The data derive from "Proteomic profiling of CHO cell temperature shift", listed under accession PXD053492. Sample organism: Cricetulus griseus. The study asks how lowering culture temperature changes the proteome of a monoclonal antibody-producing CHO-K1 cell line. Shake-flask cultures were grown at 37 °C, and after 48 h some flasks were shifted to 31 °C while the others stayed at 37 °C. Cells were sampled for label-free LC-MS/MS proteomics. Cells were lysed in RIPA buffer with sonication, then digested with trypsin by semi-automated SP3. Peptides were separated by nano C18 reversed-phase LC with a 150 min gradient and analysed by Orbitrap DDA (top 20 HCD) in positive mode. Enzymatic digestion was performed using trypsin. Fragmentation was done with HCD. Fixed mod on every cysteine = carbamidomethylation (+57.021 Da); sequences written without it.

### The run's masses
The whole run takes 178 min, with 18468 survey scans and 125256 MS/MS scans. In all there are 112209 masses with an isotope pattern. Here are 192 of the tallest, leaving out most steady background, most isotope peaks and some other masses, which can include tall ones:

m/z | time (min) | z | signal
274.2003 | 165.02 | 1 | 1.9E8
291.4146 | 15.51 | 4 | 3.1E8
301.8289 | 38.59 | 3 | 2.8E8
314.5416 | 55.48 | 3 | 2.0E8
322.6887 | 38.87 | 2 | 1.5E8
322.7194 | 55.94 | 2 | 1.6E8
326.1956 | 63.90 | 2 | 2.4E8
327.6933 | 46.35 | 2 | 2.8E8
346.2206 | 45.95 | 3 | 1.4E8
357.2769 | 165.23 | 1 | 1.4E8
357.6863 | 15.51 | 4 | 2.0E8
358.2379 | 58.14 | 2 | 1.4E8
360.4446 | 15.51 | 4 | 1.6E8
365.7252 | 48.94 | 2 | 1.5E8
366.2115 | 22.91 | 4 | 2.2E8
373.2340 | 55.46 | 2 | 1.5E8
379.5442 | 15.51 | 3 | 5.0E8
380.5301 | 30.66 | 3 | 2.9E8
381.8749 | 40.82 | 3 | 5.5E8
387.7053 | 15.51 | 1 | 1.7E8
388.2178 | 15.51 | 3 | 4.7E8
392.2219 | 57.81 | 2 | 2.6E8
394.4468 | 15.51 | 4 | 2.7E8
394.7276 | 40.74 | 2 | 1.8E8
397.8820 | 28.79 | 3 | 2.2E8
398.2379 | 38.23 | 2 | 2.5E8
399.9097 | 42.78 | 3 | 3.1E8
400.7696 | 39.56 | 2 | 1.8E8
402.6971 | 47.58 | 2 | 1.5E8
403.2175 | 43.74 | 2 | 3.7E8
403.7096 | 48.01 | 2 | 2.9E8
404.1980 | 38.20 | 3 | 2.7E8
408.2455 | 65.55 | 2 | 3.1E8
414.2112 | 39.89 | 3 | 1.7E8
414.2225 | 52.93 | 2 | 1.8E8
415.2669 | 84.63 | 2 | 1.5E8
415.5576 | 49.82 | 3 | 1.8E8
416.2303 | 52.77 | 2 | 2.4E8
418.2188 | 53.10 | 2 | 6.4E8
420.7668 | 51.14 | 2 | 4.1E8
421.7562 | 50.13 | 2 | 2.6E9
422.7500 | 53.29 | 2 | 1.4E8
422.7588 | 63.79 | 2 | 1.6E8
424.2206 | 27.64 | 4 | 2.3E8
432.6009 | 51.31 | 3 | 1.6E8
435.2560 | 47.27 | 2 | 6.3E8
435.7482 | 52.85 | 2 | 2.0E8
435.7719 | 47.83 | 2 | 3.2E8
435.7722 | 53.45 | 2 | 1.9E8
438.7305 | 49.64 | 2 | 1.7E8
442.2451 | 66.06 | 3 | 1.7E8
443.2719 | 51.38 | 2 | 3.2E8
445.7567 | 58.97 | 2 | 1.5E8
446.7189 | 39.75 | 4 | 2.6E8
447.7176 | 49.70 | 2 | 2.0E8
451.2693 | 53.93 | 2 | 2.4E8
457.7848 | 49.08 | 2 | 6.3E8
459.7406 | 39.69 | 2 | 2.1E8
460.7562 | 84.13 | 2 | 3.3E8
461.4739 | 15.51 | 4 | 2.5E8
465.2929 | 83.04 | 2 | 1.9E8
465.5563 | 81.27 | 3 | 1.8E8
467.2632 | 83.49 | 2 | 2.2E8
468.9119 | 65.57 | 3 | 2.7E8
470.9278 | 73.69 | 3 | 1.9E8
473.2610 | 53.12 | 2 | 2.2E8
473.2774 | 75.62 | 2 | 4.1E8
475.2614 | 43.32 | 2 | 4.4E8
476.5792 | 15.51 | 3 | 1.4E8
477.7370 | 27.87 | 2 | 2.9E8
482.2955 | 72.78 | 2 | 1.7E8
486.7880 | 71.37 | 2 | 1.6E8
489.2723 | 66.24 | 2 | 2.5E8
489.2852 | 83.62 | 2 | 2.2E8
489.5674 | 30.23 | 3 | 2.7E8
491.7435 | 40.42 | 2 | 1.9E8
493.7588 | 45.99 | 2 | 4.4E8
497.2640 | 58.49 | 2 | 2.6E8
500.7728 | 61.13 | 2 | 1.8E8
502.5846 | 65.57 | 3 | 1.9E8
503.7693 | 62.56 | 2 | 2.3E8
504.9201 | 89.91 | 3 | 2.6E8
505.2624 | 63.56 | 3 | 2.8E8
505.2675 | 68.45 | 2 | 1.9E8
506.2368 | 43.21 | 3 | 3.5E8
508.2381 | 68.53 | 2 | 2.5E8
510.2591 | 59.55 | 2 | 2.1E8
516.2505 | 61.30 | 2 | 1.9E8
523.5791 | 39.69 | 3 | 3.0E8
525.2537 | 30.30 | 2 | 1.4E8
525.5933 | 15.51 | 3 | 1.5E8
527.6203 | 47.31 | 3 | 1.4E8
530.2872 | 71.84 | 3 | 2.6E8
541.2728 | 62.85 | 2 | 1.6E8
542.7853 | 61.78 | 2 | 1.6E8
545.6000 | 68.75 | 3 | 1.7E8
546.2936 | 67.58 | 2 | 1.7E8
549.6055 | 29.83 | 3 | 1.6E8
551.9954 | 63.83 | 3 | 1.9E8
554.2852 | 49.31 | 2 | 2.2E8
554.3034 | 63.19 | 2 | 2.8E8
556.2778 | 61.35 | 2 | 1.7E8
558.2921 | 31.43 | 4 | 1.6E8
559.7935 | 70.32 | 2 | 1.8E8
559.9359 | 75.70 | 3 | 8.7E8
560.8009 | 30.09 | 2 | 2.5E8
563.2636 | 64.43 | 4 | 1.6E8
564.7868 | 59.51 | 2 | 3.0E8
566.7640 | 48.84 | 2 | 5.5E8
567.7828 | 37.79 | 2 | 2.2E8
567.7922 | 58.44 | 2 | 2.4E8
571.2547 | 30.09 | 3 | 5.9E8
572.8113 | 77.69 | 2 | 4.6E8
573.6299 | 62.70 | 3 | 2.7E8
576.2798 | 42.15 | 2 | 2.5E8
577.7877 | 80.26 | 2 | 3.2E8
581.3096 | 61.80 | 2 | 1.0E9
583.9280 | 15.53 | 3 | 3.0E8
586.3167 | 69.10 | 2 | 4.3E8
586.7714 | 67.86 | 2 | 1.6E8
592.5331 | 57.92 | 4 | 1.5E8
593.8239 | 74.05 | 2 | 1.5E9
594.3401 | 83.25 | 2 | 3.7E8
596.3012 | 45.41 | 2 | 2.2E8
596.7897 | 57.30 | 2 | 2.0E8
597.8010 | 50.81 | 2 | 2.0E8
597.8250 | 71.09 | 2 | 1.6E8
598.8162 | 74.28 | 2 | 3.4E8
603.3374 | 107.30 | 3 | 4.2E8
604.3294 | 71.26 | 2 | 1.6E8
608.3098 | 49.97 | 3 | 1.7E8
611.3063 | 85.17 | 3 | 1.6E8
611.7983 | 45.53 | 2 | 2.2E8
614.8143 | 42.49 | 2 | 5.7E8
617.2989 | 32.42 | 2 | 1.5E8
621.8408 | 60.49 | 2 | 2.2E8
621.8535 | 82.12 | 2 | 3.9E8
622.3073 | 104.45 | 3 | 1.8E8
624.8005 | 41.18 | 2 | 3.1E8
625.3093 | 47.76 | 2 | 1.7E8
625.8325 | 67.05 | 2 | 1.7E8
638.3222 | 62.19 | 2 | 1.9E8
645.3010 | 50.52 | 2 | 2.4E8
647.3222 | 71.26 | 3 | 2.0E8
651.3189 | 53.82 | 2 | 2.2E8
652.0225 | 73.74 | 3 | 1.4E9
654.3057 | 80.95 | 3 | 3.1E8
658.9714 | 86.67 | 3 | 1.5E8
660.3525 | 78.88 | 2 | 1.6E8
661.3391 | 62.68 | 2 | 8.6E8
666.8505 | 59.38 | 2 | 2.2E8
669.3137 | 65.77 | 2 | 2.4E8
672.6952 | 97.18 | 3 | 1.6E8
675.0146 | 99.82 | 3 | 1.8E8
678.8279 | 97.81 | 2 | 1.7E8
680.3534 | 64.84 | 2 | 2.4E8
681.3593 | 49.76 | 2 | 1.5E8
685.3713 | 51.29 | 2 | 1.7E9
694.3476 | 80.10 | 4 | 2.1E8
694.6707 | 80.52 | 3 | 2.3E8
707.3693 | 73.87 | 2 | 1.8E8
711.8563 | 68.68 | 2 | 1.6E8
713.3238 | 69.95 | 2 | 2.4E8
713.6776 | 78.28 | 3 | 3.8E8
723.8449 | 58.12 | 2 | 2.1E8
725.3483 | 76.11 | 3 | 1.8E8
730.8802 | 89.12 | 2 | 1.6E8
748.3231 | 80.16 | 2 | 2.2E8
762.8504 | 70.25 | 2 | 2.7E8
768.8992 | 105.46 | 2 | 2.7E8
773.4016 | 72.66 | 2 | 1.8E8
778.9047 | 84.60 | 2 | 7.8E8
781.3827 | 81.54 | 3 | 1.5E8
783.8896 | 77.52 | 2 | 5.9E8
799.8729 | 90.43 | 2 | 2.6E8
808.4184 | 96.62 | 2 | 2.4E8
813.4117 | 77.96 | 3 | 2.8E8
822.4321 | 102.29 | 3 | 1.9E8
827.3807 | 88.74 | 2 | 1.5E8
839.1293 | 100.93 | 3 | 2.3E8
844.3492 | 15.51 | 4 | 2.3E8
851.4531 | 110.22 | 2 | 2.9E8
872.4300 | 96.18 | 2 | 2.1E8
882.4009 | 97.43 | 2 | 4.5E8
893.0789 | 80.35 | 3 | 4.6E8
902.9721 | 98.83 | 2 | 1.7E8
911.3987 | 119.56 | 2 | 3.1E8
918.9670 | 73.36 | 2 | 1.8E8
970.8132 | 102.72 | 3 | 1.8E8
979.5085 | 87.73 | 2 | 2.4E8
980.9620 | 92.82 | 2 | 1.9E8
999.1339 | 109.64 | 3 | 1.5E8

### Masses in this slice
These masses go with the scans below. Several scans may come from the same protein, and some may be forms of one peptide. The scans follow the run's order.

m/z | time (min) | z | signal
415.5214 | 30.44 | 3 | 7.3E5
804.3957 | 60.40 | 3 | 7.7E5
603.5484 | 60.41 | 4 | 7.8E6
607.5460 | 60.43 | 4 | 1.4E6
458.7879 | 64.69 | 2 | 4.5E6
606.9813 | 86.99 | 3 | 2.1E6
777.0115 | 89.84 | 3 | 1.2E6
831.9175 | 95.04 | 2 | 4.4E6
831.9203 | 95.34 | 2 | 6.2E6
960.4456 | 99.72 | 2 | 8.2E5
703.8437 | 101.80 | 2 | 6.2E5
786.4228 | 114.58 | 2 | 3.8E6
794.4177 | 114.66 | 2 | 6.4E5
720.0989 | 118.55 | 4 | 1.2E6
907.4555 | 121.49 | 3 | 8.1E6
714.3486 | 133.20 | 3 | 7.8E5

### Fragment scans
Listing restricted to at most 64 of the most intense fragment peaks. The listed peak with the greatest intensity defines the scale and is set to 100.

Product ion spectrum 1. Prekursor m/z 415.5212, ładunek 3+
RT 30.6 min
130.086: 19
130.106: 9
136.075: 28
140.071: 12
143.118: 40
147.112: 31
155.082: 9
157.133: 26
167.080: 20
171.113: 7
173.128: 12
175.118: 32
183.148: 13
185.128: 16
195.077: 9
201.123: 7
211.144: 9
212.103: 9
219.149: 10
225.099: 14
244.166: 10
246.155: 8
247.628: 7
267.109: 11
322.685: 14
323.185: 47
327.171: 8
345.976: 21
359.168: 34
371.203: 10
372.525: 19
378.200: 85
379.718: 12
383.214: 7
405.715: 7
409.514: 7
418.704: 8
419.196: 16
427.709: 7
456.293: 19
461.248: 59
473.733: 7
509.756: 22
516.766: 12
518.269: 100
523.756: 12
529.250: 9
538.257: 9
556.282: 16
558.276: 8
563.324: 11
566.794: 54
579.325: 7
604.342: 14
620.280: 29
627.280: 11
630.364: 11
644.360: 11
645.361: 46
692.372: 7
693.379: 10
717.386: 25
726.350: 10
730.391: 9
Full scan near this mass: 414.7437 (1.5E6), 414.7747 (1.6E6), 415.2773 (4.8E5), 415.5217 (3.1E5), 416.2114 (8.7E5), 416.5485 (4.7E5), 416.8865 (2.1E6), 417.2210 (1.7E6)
Annotated peaks: 175.118 [y1], 246.155 [y2], 383.214 [y3], 627.280 [y5], 726.350 [y6], 427.709 [y7++], 247.628 [y4-H2O++], 418.704 [y7-H2O++], 419.196 [y7-NH3++], 409.514 [p-H2O+++]
Putative IDs:
  QMMQVDEHAR, probability 75%
From: Unconventional myosin-Vb (I79_013090, G3HQI8), if the peptide is right

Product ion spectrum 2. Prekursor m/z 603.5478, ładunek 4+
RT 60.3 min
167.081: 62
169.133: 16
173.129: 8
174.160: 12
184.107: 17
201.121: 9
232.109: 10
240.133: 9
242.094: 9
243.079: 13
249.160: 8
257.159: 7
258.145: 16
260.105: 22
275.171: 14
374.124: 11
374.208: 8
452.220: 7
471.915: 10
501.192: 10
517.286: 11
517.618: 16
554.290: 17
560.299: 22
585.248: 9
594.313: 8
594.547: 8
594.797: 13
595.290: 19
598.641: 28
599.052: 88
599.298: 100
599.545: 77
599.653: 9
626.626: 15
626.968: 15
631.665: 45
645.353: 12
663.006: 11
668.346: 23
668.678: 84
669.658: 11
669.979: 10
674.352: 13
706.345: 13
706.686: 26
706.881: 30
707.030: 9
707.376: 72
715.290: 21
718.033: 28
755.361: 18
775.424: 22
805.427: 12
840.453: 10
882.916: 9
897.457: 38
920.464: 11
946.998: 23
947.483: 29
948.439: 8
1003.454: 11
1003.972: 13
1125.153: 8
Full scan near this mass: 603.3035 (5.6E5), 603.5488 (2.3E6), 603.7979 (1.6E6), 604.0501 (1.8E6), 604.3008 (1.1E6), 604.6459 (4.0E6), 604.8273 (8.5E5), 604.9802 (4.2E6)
Annotated peaks: 275.171 [y2], 645.353 [y5], 775.424 [y13++], 517.286 [y13+++], 560.299 [y14+++], 897.457 [y15++], 598.641 [y15+++], 946.998 [y16++], 631.665 [y16+++], 674.352 [y17+++], 718.033 [y18+++], 260.105 [b2], 948.439 [b16++], 257.159 [y2-H2O], 258.145 [y2-NH3], 242.094 [b2-H2O], 243.079 [b2-NH3], 374.124 [b3-NH3], 501.192 [b4-H2O], 715.290 [b6-H2O], 1003.454 [b17-H2O++], 232.109 [a2], 599.052 [p-H2O++++], 599.298 [p-NH3++++], 517.618 [y13+++ isotope], 599.545 [p-NH3++++ isotope]
Putative IDs:
  QMMQVDEHARPQTTLEQLQK, probability 90%
From: Unconventional myosin-Vb (I79_013090, G3HQI8)

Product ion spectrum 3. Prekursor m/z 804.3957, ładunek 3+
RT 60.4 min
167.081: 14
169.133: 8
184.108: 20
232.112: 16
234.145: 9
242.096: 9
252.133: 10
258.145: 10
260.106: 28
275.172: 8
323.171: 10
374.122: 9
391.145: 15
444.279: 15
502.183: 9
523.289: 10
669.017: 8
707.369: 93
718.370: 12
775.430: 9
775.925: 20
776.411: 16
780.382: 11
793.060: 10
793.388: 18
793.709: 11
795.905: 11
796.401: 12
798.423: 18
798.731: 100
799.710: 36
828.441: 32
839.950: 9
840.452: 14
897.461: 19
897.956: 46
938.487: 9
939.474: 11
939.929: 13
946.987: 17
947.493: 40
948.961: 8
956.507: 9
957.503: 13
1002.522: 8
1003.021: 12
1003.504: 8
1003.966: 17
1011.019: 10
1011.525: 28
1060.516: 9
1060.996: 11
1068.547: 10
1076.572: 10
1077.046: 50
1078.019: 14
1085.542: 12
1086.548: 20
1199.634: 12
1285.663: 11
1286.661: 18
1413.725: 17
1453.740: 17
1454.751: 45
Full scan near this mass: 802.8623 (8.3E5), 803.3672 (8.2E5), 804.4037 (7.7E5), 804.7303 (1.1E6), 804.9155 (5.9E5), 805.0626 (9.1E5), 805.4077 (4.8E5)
Same neutral mass as scan 2, in a different charge state and at about the same time. Recurring here: that scan's b2, y2, y13++, y15++ and y16++.
Annotated peaks: 275.172 [y2], 775.430 [y13++], 839.950 [y14++], 897.461 [y15++], 946.987 [y16++], 1011.019 [y17++], 260.106 [b2], 391.145 [b3], 258.145 [y2-NH3], 938.487 [y16-NH3++], 1002.522 [y17-NH3++], 242.096 [b2-H2O], 374.122 [b3-NH3], 502.183 [b4-NH3], 939.929 [b16-NH3++], 1003.966 [b17-NH3++], 1060.516 [b18-NH3++], 232.112 [a2], 798.731 [p-NH3+++], 840.452 [y14++ isotope], 1003.021 [y17-NH3++ isotope]
Putative IDs:
  QMMQVDEHARPQTTLEQLQK, probability 90%
From: Unconventional myosin-Vb (I79_013090, G3HQI8)

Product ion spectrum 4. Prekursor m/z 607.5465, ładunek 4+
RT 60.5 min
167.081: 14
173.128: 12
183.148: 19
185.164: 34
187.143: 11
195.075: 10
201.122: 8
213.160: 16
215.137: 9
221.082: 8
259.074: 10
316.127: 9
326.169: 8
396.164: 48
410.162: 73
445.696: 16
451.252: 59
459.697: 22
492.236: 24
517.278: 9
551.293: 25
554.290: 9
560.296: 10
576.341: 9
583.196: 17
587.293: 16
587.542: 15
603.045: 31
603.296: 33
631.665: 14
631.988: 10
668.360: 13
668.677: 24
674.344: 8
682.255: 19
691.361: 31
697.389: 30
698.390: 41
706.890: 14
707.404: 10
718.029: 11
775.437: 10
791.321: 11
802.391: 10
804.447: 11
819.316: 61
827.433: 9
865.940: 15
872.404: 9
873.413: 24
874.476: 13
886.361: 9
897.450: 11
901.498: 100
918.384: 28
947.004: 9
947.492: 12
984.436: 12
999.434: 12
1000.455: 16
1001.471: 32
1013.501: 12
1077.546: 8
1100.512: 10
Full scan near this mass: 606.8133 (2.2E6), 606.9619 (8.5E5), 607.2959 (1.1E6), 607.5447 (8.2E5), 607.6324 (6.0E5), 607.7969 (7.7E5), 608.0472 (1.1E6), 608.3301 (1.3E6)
Relative to scan 3, this peptide measures about 15.99 Da heavier. Recurring here: scan 3's y13++, y15++ and y16++.
Annotated peaks: 706.890 [y12++], 775.437 [y13++], 517.278 [y13+++], 560.296 [y14+++], 897.450 [y15++], 947.004 [y16++], 631.665 [y16+++], 674.344 [y17+++], 718.029 [y18+++], 698.390 [y12-NH3++], 259.074 [b2-NH3], 603.045 [p-H2O++++], 603.296 [p-NH3++++]
Putative IDs:
  QM[Oxidation]MQVDEHARPQTTLEQLQK, probability 70%
  QMM[Oxidation]QVDEHARPQTTLEQLQK, probability 15%
From: Unconventional myosin-Vb (I79_013090, G3HQI8)

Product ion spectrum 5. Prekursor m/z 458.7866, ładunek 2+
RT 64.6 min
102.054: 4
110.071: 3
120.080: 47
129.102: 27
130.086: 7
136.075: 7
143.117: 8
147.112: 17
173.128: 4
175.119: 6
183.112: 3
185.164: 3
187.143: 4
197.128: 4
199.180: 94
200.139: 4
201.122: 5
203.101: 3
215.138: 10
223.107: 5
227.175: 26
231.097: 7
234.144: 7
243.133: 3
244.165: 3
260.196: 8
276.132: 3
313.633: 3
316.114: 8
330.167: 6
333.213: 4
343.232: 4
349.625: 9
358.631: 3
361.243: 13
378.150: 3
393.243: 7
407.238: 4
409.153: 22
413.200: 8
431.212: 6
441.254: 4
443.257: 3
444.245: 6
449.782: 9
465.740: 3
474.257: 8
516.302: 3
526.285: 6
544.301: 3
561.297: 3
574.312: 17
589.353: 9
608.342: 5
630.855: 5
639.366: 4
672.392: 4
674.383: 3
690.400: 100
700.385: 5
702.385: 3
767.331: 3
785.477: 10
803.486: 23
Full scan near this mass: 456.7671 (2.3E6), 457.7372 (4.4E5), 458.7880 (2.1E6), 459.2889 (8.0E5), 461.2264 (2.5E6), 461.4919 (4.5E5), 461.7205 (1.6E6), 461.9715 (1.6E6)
Annotated peaks: 147.112 [y1], 260.196 [y2], 361.243 [y3], 589.353 [y5], 690.400 [y6], 803.486 [y7], 227.175 [b2], 129.102 [y1-H2O], 130.086 [y1-NH3], 343.232 [y3-H2O], 672.392 [y6-H2O], 785.477 [y7-H2O], 393.243 [y7-H2O++], 639.366 [b6-H2O], 199.180 [a2], 449.782 [p-H2O++], 173.128 [internal VT-CO], 183.112 [internal VT-H2O], 187.143 [internal LT-CO], 197.128 [internal LT-H2O], 201.122 [internal VT], 203.101 [internal TE-CO], 215.138 [internal LT], 231.097 [internal TE], 330.167 [internal TEV], 431.212 [internal TEVT], 102.054 [imm. E]
Putative IDs:
  LLTEVTLK, probability 99%
From: Phenylalanine--tRNA ligase alpha subunit (Farsa, G3HCX7)

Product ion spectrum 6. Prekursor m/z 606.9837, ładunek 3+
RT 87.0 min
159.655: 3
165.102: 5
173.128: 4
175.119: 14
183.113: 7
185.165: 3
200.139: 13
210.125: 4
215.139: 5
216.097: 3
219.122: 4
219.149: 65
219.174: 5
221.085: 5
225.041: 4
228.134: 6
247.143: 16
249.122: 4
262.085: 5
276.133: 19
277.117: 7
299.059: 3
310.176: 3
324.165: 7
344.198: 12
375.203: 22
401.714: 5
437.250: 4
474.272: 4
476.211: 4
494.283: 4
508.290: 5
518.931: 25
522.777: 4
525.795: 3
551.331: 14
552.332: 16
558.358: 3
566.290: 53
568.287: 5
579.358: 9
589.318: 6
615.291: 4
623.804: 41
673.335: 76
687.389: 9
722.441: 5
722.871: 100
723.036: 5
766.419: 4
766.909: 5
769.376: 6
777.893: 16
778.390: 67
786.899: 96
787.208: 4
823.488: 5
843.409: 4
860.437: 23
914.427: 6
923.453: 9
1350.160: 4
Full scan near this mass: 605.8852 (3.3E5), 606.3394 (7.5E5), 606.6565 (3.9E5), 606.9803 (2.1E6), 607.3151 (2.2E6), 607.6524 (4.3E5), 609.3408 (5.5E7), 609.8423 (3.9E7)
Annotated peaks: 175.119 [y1], 687.389 [y5], 344.198 [y5++], 401.714 [y6++], 522.777 [y8++], 566.290 [y9++], 623.804 [y10++], 673.335 [y11++], 722.871 [y12++], 786.899 [y13++], 860.437 [y14++], 247.143 [b2], 375.203 [b3], 474.272 [b4], 914.427 [y7-NH3], 615.291 [y10-NH3++], 777.893 [y13-H2O++], 778.390 [y13-NH3++], 219.149 [a2], 200.139 [internal QV-CO], 228.134 [internal QV], 276.133 [internal FQ]
Putative IDs:
  VFQVVDSIEDEVQRR, probability 99%
From: Phenylalanine--tRNA ligase alpha subunit (Farsa, G3HCX7)

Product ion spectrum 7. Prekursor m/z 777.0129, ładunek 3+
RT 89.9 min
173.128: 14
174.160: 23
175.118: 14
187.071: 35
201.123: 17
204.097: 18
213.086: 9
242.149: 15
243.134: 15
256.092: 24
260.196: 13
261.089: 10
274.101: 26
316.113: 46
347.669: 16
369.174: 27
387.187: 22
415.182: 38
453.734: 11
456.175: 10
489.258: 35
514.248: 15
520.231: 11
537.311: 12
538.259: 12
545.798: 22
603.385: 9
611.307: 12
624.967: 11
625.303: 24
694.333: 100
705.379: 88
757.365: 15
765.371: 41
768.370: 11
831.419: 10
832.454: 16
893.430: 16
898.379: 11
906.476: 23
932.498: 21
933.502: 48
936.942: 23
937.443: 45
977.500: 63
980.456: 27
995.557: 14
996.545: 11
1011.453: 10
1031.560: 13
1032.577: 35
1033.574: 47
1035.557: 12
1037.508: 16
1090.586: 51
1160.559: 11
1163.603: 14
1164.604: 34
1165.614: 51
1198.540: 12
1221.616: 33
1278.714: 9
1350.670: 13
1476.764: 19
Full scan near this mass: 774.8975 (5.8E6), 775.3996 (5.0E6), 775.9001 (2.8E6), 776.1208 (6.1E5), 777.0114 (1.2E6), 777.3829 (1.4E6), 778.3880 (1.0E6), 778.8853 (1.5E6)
Annotated peaks: 175.118 [y1], 694.333 [y5], 347.669 [y5++], 765.371 [y6], 893.430 [y7], 980.456 [y8], 1198.540 [y10], 187.071 [b2], 316.113 [b3], 415.182 [b4], 514.248 [b5], 387.187 [a4]
Putative IDs:
  DAEVVLCGGTESMSQAPYCVR, probability 99%
From: Unconventional myosin-Vb (I79_013090, G3HQI8)

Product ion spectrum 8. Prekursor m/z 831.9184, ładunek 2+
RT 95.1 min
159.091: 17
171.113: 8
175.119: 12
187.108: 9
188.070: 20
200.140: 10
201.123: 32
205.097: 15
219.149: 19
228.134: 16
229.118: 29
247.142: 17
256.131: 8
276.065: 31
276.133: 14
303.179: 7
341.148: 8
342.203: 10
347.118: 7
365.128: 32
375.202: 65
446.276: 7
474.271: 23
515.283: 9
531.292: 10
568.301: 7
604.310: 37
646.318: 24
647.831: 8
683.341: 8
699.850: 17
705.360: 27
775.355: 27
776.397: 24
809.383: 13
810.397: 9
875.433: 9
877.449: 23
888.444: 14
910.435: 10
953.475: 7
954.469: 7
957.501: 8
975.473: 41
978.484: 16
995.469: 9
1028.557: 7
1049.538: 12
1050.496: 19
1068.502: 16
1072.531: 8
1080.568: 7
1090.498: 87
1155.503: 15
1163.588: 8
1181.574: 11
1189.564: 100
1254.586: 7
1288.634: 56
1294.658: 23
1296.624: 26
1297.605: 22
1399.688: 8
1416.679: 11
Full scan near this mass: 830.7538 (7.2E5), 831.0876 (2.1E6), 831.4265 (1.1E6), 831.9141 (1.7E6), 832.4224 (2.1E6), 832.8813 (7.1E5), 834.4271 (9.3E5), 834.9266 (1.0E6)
Against scan 6, the neutral mass is about 156.11 Da lighter. Shared peaks include that scan's b2, b3, b4 and y1. Shifted by that mass: that scan's y5 to 531.292 (y4 here).
Annotated peaks: 175.119 [y1], 303.179 [y2], 531.292 [y4], 646.318 [y5], 775.355 [y6], 888.444 [y7], 975.473 [y8], 1090.498 [y9], 1189.564 [y10], 1288.634 [y11], 1416.679 [y12], 247.142 [b2], 375.202 [b3], 474.271 [b4], 1399.688 [y12-NH3], 699.850 [y12-H2O++], 219.149 [a2], 446.276 [a4], 200.140 [internal QV-CO], 201.123 [internal SI], 228.134 [internal QV], 276.133 [internal FQ]
Putative IDs:
  VFQVVDSIEDEVQR, probability 99%
From: Phenylalanine--tRNA ligase alpha subunit (Farsa, G3HCX7)
Probably mixed in: DLLNGVKPQDVDFATTATPTQMK (3+), giving 229.118 [b2], 342.203 [b3], 604.310 [y5], 705.360 [y6], 776.397 [y7], 877.449 [y8], 1080.568 [b10], 1294.658 [b12]

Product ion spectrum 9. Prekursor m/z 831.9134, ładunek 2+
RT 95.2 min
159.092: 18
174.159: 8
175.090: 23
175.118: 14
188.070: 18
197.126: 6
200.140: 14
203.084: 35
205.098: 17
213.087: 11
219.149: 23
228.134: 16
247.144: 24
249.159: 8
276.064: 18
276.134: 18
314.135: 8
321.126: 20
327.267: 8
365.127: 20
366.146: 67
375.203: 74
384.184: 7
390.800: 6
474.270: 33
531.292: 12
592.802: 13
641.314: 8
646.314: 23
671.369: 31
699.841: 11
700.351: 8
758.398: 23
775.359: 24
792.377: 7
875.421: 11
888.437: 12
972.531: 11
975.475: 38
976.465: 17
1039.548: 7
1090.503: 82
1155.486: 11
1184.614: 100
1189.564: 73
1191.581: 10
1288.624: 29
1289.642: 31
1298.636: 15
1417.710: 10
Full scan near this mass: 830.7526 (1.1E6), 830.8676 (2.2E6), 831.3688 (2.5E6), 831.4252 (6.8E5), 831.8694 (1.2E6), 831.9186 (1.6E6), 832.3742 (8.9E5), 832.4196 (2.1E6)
The same precursor as scan 8 and at about the same time. Shared peaks include that scan's y4, y5, y6, y7, y8, y9, y10 and y11.
Annotated peaks: 175.118 [y1], 531.292 [y4], 646.314 [y5], 775.359 [y6], 888.437 [y7], 975.475 [y8], 1090.503 [y9], 1189.564 [y10], 1288.624 [y11], 247.144 [b2], 375.203 [b3], 474.270 [b4], 699.841 [y12-H2O++], 219.149 [a2], 200.140 [internal QV-CO], 228.134 [internal QV], 276.134 [internal FQ]
Putative IDs:
  VFQVVDSIEDEVQR, probability 99%
From: Phenylalanine--tRNA ligase alpha subunit (Farsa, G3HCX7)
Probably mixed in: AMYLPDTLSPADQLK (2+), giving 203.084 [b2], 366.146 [b3], 671.369 [y6], 972.531 [y9], 1184.614 [y11]

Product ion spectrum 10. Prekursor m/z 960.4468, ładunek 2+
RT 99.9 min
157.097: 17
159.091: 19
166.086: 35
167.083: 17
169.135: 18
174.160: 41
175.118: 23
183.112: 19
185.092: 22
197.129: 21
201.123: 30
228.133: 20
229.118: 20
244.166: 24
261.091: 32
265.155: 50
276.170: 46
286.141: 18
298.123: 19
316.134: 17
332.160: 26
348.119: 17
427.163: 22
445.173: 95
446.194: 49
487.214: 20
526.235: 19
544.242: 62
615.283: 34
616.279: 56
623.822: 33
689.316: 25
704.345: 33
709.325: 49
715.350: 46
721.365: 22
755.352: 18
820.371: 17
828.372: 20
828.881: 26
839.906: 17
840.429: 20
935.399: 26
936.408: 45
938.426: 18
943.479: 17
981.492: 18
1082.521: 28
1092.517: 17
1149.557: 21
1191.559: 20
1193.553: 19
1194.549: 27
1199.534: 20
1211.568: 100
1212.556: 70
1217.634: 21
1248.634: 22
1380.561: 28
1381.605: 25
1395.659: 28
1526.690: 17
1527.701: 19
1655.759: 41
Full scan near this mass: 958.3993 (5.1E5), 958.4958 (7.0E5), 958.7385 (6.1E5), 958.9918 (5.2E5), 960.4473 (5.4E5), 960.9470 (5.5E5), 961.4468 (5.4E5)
Annotated peaks: 166.086 [y1], 265.155 [y2], 709.325 [y6], 1199.534 [y10], 276.170 [b2], 721.365 [b6], 981.492 [b8], 1082.521 [b9], 1211.568 [b10], 1395.659 [b12], 1526.690 [b13], 1655.759 [b14], 828.372 [b14++], 820.371 [y7-H2O], 704.345 [b6-NH3], 1193.553 [b10-H2O], 1194.549 [b10-NH3], 689.316 [b12-H2O++], 755.352 [b13-NH3++], 298.123 [internal PSM-H2O], 316.134 [internal PSM], 332.160 [internal PAY], 348.119 [internal SME], 445.173 [internal EPSM], 544.242 [internal PSMEV], 1527.701 [b13 isotope]
Putative IDs:
  FKPAYNPYTEPSMEVF, probability 99%
From: Phenylalanine--tRNA ligase alpha subunit (Farsa, G3HCX7)

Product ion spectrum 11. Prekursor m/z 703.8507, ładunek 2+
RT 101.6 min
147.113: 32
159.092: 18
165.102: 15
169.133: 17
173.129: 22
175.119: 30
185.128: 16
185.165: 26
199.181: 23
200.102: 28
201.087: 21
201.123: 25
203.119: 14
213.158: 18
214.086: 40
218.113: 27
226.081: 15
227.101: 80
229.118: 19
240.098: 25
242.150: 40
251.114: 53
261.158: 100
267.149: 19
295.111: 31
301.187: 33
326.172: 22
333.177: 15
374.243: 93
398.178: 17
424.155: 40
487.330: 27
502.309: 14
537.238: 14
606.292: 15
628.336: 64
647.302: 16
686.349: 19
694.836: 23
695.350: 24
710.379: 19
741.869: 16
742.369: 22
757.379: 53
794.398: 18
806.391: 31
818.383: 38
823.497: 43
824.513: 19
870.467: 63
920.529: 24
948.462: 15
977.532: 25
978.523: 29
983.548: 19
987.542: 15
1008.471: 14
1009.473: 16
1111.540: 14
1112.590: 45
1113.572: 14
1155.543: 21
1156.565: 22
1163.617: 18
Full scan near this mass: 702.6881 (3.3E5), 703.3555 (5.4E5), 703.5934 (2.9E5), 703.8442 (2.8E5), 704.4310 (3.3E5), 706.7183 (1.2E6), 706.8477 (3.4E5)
Annotated peaks: 175.119 [y1], 628.336 [y5], 757.379 [y6], 870.467 [y7], 983.548 [y8], 1112.590 [y9], 295.111 [b2], 424.155 [b3], 537.238 [b4], 694.836 [p-H2O++], 695.350 [p-NH3++]
Putative IDs:
  FM[Oxidation]ELLEPLNER, probability 99%
From: Spectrin beta chain (Sptbn1, A0A8C2QCP7)

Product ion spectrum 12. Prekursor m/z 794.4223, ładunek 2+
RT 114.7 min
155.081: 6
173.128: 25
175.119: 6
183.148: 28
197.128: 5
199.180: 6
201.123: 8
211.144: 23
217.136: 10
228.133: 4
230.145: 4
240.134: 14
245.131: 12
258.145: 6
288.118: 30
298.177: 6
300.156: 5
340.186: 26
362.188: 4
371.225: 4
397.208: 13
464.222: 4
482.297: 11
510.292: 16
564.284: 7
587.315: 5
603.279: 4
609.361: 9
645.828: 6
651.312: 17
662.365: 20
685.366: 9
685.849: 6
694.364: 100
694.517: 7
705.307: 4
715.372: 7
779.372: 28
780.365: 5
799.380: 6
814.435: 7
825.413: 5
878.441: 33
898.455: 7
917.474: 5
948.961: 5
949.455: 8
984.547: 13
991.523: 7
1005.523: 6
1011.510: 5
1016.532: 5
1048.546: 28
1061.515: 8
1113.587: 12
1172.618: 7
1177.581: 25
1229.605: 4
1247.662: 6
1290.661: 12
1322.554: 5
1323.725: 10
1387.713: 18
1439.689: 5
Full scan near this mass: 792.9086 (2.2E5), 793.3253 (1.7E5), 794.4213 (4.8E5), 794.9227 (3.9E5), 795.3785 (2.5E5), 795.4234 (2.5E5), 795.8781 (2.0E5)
Annotated peaks: 175.119 [y1], 564.284 [y4], 651.312 [y5], 779.372 [y6], 878.441 [y7], 991.523 [y8], 1048.546 [y9], 1177.581 [y10], 1290.661 [y11], 1387.713 [y12], 694.364 [y12++], 201.123 [b2], 298.177 [b3], 587.315 [y5-CH4SO], 715.372 [y6-CH4SO], 814.435 [y7-CH4SO], 984.547 [y9-CH4SO], 1113.587 [y10-CH4SO], 1323.725 [y12-CH4SO], 662.365 [y12-CH4SO++], 685.366 [y12-H2O++], 685.849 [y12-NH3++], 173.128 [a2], 183.148 [internal IP-CO], 211.144 [internal IP], 228.133 [internal VQ], 300.156 [internal LEG], 340.186 [internal PLE], 397.208 [internal PLEG], 510.292 [internal PLEGL], 609.361 [internal PLEGLV]
Putative IDs:
  SIPLEGLVQSELM[Oxidation]R, probability 99%
From: Phenylalanine--tRNA ligase alpha subunit (Farsa, G3HCX7)

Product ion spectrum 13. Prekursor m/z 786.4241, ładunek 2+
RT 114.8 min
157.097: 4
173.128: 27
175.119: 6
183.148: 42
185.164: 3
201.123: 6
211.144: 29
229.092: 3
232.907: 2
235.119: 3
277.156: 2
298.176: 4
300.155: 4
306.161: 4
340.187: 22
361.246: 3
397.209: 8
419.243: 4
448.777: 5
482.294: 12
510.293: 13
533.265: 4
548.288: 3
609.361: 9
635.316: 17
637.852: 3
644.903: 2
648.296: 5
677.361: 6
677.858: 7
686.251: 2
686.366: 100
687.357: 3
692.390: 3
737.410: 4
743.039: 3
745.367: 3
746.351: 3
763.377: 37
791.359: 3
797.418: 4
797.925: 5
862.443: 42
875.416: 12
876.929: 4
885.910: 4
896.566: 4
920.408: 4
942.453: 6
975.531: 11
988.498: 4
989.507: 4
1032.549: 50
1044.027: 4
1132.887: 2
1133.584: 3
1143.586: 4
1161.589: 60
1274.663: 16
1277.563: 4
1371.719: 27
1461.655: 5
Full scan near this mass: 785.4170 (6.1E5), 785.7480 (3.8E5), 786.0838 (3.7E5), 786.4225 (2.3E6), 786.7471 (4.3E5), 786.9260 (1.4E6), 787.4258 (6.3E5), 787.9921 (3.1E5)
Relative to scan 12, this peptide measures about 16.00 Da lighter. The peaks in common include scan 12's b2, b3 and y1. Shifted by that mass: scan 12's y4 to 548.288, y5 to 635.316, y6 to 763.377, y7 to 862.443, y8 to 975.531.
Annotated peaks: 175.119 [y1], 306.161 [y2], 419.243 [y3], 548.288 [y4], 635.316 [y5], 763.377 [y6], 862.443 [y7], 975.531 [y8], 1032.549 [y9], 1161.589 [y10], 1274.663 [y11], 1371.719 [y12], 686.366 [y12++], 201.123 [b2], 298.176 [b3], 745.367 [y6-H2O], 746.351 [y6-NH3], 1143.586 [y10-H2O], 677.361 [y12-H2O++], 677.858 [y12-NH3++], 692.390 [b7-H2O], 173.128 [a2], 183.148 [internal IP-CO], 211.144 [internal IP], 300.155 [internal LEG], 340.187 [internal PLE], 397.209 [internal PLEG], 510.293 [internal PLEGL], 609.361 [internal PLEGLV]
Putative IDs:
  SIPLEGLVQSELMR, probability 99%
From: Phenylalanine--tRNA ligase alpha subunit (Farsa, G3HCX7)

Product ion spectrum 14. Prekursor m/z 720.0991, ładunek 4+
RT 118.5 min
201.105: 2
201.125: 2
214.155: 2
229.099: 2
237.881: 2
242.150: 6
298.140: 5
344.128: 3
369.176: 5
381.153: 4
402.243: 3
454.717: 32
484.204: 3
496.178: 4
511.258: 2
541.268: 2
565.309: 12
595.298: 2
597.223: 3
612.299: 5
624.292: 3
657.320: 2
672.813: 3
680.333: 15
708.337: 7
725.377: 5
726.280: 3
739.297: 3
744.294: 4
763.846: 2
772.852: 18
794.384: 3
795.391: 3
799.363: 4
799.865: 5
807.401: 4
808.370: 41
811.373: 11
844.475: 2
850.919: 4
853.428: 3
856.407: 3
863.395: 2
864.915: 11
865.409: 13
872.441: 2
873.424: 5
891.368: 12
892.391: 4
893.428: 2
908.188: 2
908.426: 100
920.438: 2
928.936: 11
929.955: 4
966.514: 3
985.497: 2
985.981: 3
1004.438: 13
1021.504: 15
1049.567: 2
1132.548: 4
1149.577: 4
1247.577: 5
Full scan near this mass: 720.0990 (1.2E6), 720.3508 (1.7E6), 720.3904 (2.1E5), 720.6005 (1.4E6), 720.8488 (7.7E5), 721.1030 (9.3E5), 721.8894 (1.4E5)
Annotated peaks: 402.243 [y3], 565.309 [y4], 680.333 [y5], 811.373 [y6], 908.426 [y7], 454.717 [y7++], 1021.504 [y8], 511.258 [y8++], 1149.577 [y9], 873.424 [y15++], 381.153 [b3], 496.178 [b4], 597.223 [b5], 744.294 [b6], 891.368 [b7], 1004.438 [b8], 1132.548 [b9], 1247.577 [b10], 624.292 [b10++], 672.813 [b11++], 708.337 [b12++], 772.852 [b13++], 808.370 [b14++], 864.915 [b15++], 928.936 [b16++], 985.497 [b17++], 657.320 [b17+++], 807.401 [y14-NH3++], 726.280 [b6-H2O], 763.846 [b13-H2O++], 799.363 [b14-H2O++], 799.865 [b14-NH3++], 856.407 [b15-NH3++], 920.438 [b16-NH3++], 201.105 [internal PM-CO], 214.155 [internal LQ-CO], 229.099 [internal PM], 242.150 [internal LQ], 298.140 [internal PAE], 344.128 [internal PMD], 369.176 [internal PAEA], 865.409 [b15++ isotope]
Putative IDs:
  DQHDTFFLKDPAEALQLPMDYVQR, probability 99%
From: Phenylalanine--tRNA ligase alpha subunit (Farsa, G3HCX7)

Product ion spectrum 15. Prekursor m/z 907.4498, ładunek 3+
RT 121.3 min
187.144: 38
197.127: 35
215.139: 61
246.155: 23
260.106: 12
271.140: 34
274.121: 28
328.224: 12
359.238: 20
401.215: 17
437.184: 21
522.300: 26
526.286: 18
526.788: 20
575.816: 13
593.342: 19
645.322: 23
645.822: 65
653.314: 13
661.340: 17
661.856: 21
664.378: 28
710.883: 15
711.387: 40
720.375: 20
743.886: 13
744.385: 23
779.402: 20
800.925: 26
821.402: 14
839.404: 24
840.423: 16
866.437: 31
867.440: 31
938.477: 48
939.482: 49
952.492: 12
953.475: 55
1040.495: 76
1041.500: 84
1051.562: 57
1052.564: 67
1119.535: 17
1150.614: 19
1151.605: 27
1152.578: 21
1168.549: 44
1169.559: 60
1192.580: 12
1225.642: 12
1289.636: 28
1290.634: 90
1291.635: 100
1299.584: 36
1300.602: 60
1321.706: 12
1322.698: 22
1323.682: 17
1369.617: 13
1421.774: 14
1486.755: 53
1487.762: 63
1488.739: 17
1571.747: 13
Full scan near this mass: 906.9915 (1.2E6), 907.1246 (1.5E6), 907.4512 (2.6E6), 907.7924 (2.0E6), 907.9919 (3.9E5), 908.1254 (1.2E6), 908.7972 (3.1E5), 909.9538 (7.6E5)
Annotated peaks: 246.155 [y2], 359.238 [y3], 522.300 [y4], 593.342 [y5], 664.378 [y6], 779.402 [y7], 866.437 [y8], 953.475 [y9], 1040.495 [y10], 1168.549 [y11], 1299.584 [y12], 197.127 [b2], 839.404 [b8], 938.477 [b9], 1051.562 [b10], 1150.614 [b11], 1321.706 [b13], 821.402 [b8-H2O], 271.140 [internal VGN], 653.314 [internal PPETID], 867.440 [y8 isotope], 939.482 [b9 isotope], 1041.500 [y10 isotope], 1052.564 [b10 isotope], 1169.559 [y11 isotope], 1322.698 [b13 isotope]
Putative IDs:
  VPPETIDSVIVGNVMQSSSDAAYLAR isolated at M+1, probability 60%
  VPPETIDSVIVGN[Deamidated]VMQSSSDAAYLAR, probability 25%
From: Unconventional myosin-Vb (I79_013090, G3HQI8)

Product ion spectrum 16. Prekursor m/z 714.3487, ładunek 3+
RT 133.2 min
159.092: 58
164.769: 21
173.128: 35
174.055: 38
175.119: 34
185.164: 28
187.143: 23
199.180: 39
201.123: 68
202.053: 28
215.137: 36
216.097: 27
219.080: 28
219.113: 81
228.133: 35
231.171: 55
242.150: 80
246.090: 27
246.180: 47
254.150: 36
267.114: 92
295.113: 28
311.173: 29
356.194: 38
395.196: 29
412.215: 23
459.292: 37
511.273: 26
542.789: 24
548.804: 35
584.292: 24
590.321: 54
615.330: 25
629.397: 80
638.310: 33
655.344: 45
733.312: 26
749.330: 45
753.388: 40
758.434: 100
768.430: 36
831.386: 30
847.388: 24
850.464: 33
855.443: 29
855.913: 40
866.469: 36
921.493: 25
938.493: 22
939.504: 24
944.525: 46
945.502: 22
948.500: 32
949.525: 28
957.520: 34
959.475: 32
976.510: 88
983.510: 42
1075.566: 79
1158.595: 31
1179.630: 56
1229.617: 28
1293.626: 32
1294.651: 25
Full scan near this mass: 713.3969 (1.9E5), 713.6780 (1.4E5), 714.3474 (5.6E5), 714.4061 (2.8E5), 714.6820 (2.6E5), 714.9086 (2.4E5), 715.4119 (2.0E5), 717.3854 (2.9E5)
Annotated peaks: none made
Putative IDs: no confident match

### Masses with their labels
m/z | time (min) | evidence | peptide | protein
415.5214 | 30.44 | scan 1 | QMMQVDEHAR (uncertain) | Unconventional myosin-Vb (G3HQI8), if the peptide is right
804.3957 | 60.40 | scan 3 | QMMQVDEHARPQTTLEQLQK | Unconventional myosin-Vb (G3HQI8)
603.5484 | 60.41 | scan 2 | QMMQVDEHARPQTTLEQLQK | Unconventional myosin-Vb (G3HQI8)
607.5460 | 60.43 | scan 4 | QM[Oxidation]MQVDEHARPQTTLEQLQK (site uncertain) | Unconventional myosin-Vb (G3HQI8)
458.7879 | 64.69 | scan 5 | LLTEVTLK | Farsa
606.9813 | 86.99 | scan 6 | VFQVVDSIEDEVQRR | Farsa
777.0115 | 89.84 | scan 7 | DAEVVLCGGTESMSQAPYCVR | Unconventional myosin-Vb (G3HQI8)
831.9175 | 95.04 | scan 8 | VFQVVDSIEDEVQR | Farsa
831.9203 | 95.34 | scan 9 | VFQVVDSIEDEVQR | Farsa
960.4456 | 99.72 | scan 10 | FKPAYNPYTEPSMEVF | Farsa
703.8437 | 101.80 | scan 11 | FM[Oxidation]ELLEPLNER | Sptbn1
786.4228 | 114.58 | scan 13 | SIPLEGLVQSELMR | Farsa
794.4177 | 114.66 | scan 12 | SIPLEGLVQSELM[Oxidation]R | Farsa
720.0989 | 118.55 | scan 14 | DQHDTFFLKDPAEALQLPMDYVQR | Farsa
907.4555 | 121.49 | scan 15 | VPPETIDSVIVGNVMQSSSDAAYLAR isolated at M+1 (uncertain) | Unconventional myosin-Vb (G3HQI8)
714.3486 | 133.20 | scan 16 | unassigned | -

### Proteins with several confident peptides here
- Scans 2, 3, 4, 7 and 15: 3 peptides of Unconventional myosin-Vb (I79_013090, G3HQI8). These scans cover residues 1658-1683, 1722-1742 and 1827-1846 of its 2009 residues. Scan 1 may belong here too.
- Scans 5, 6, 8, 9, 10, 12, 13 and 14: 6 peptides of Phenylalanine--tRNA ligase alpha subunit (Farsa, G3HCX7). These scans cover residues 83-96, 125-139, 164-171, 272-295 and 405-420 of its 508 residues.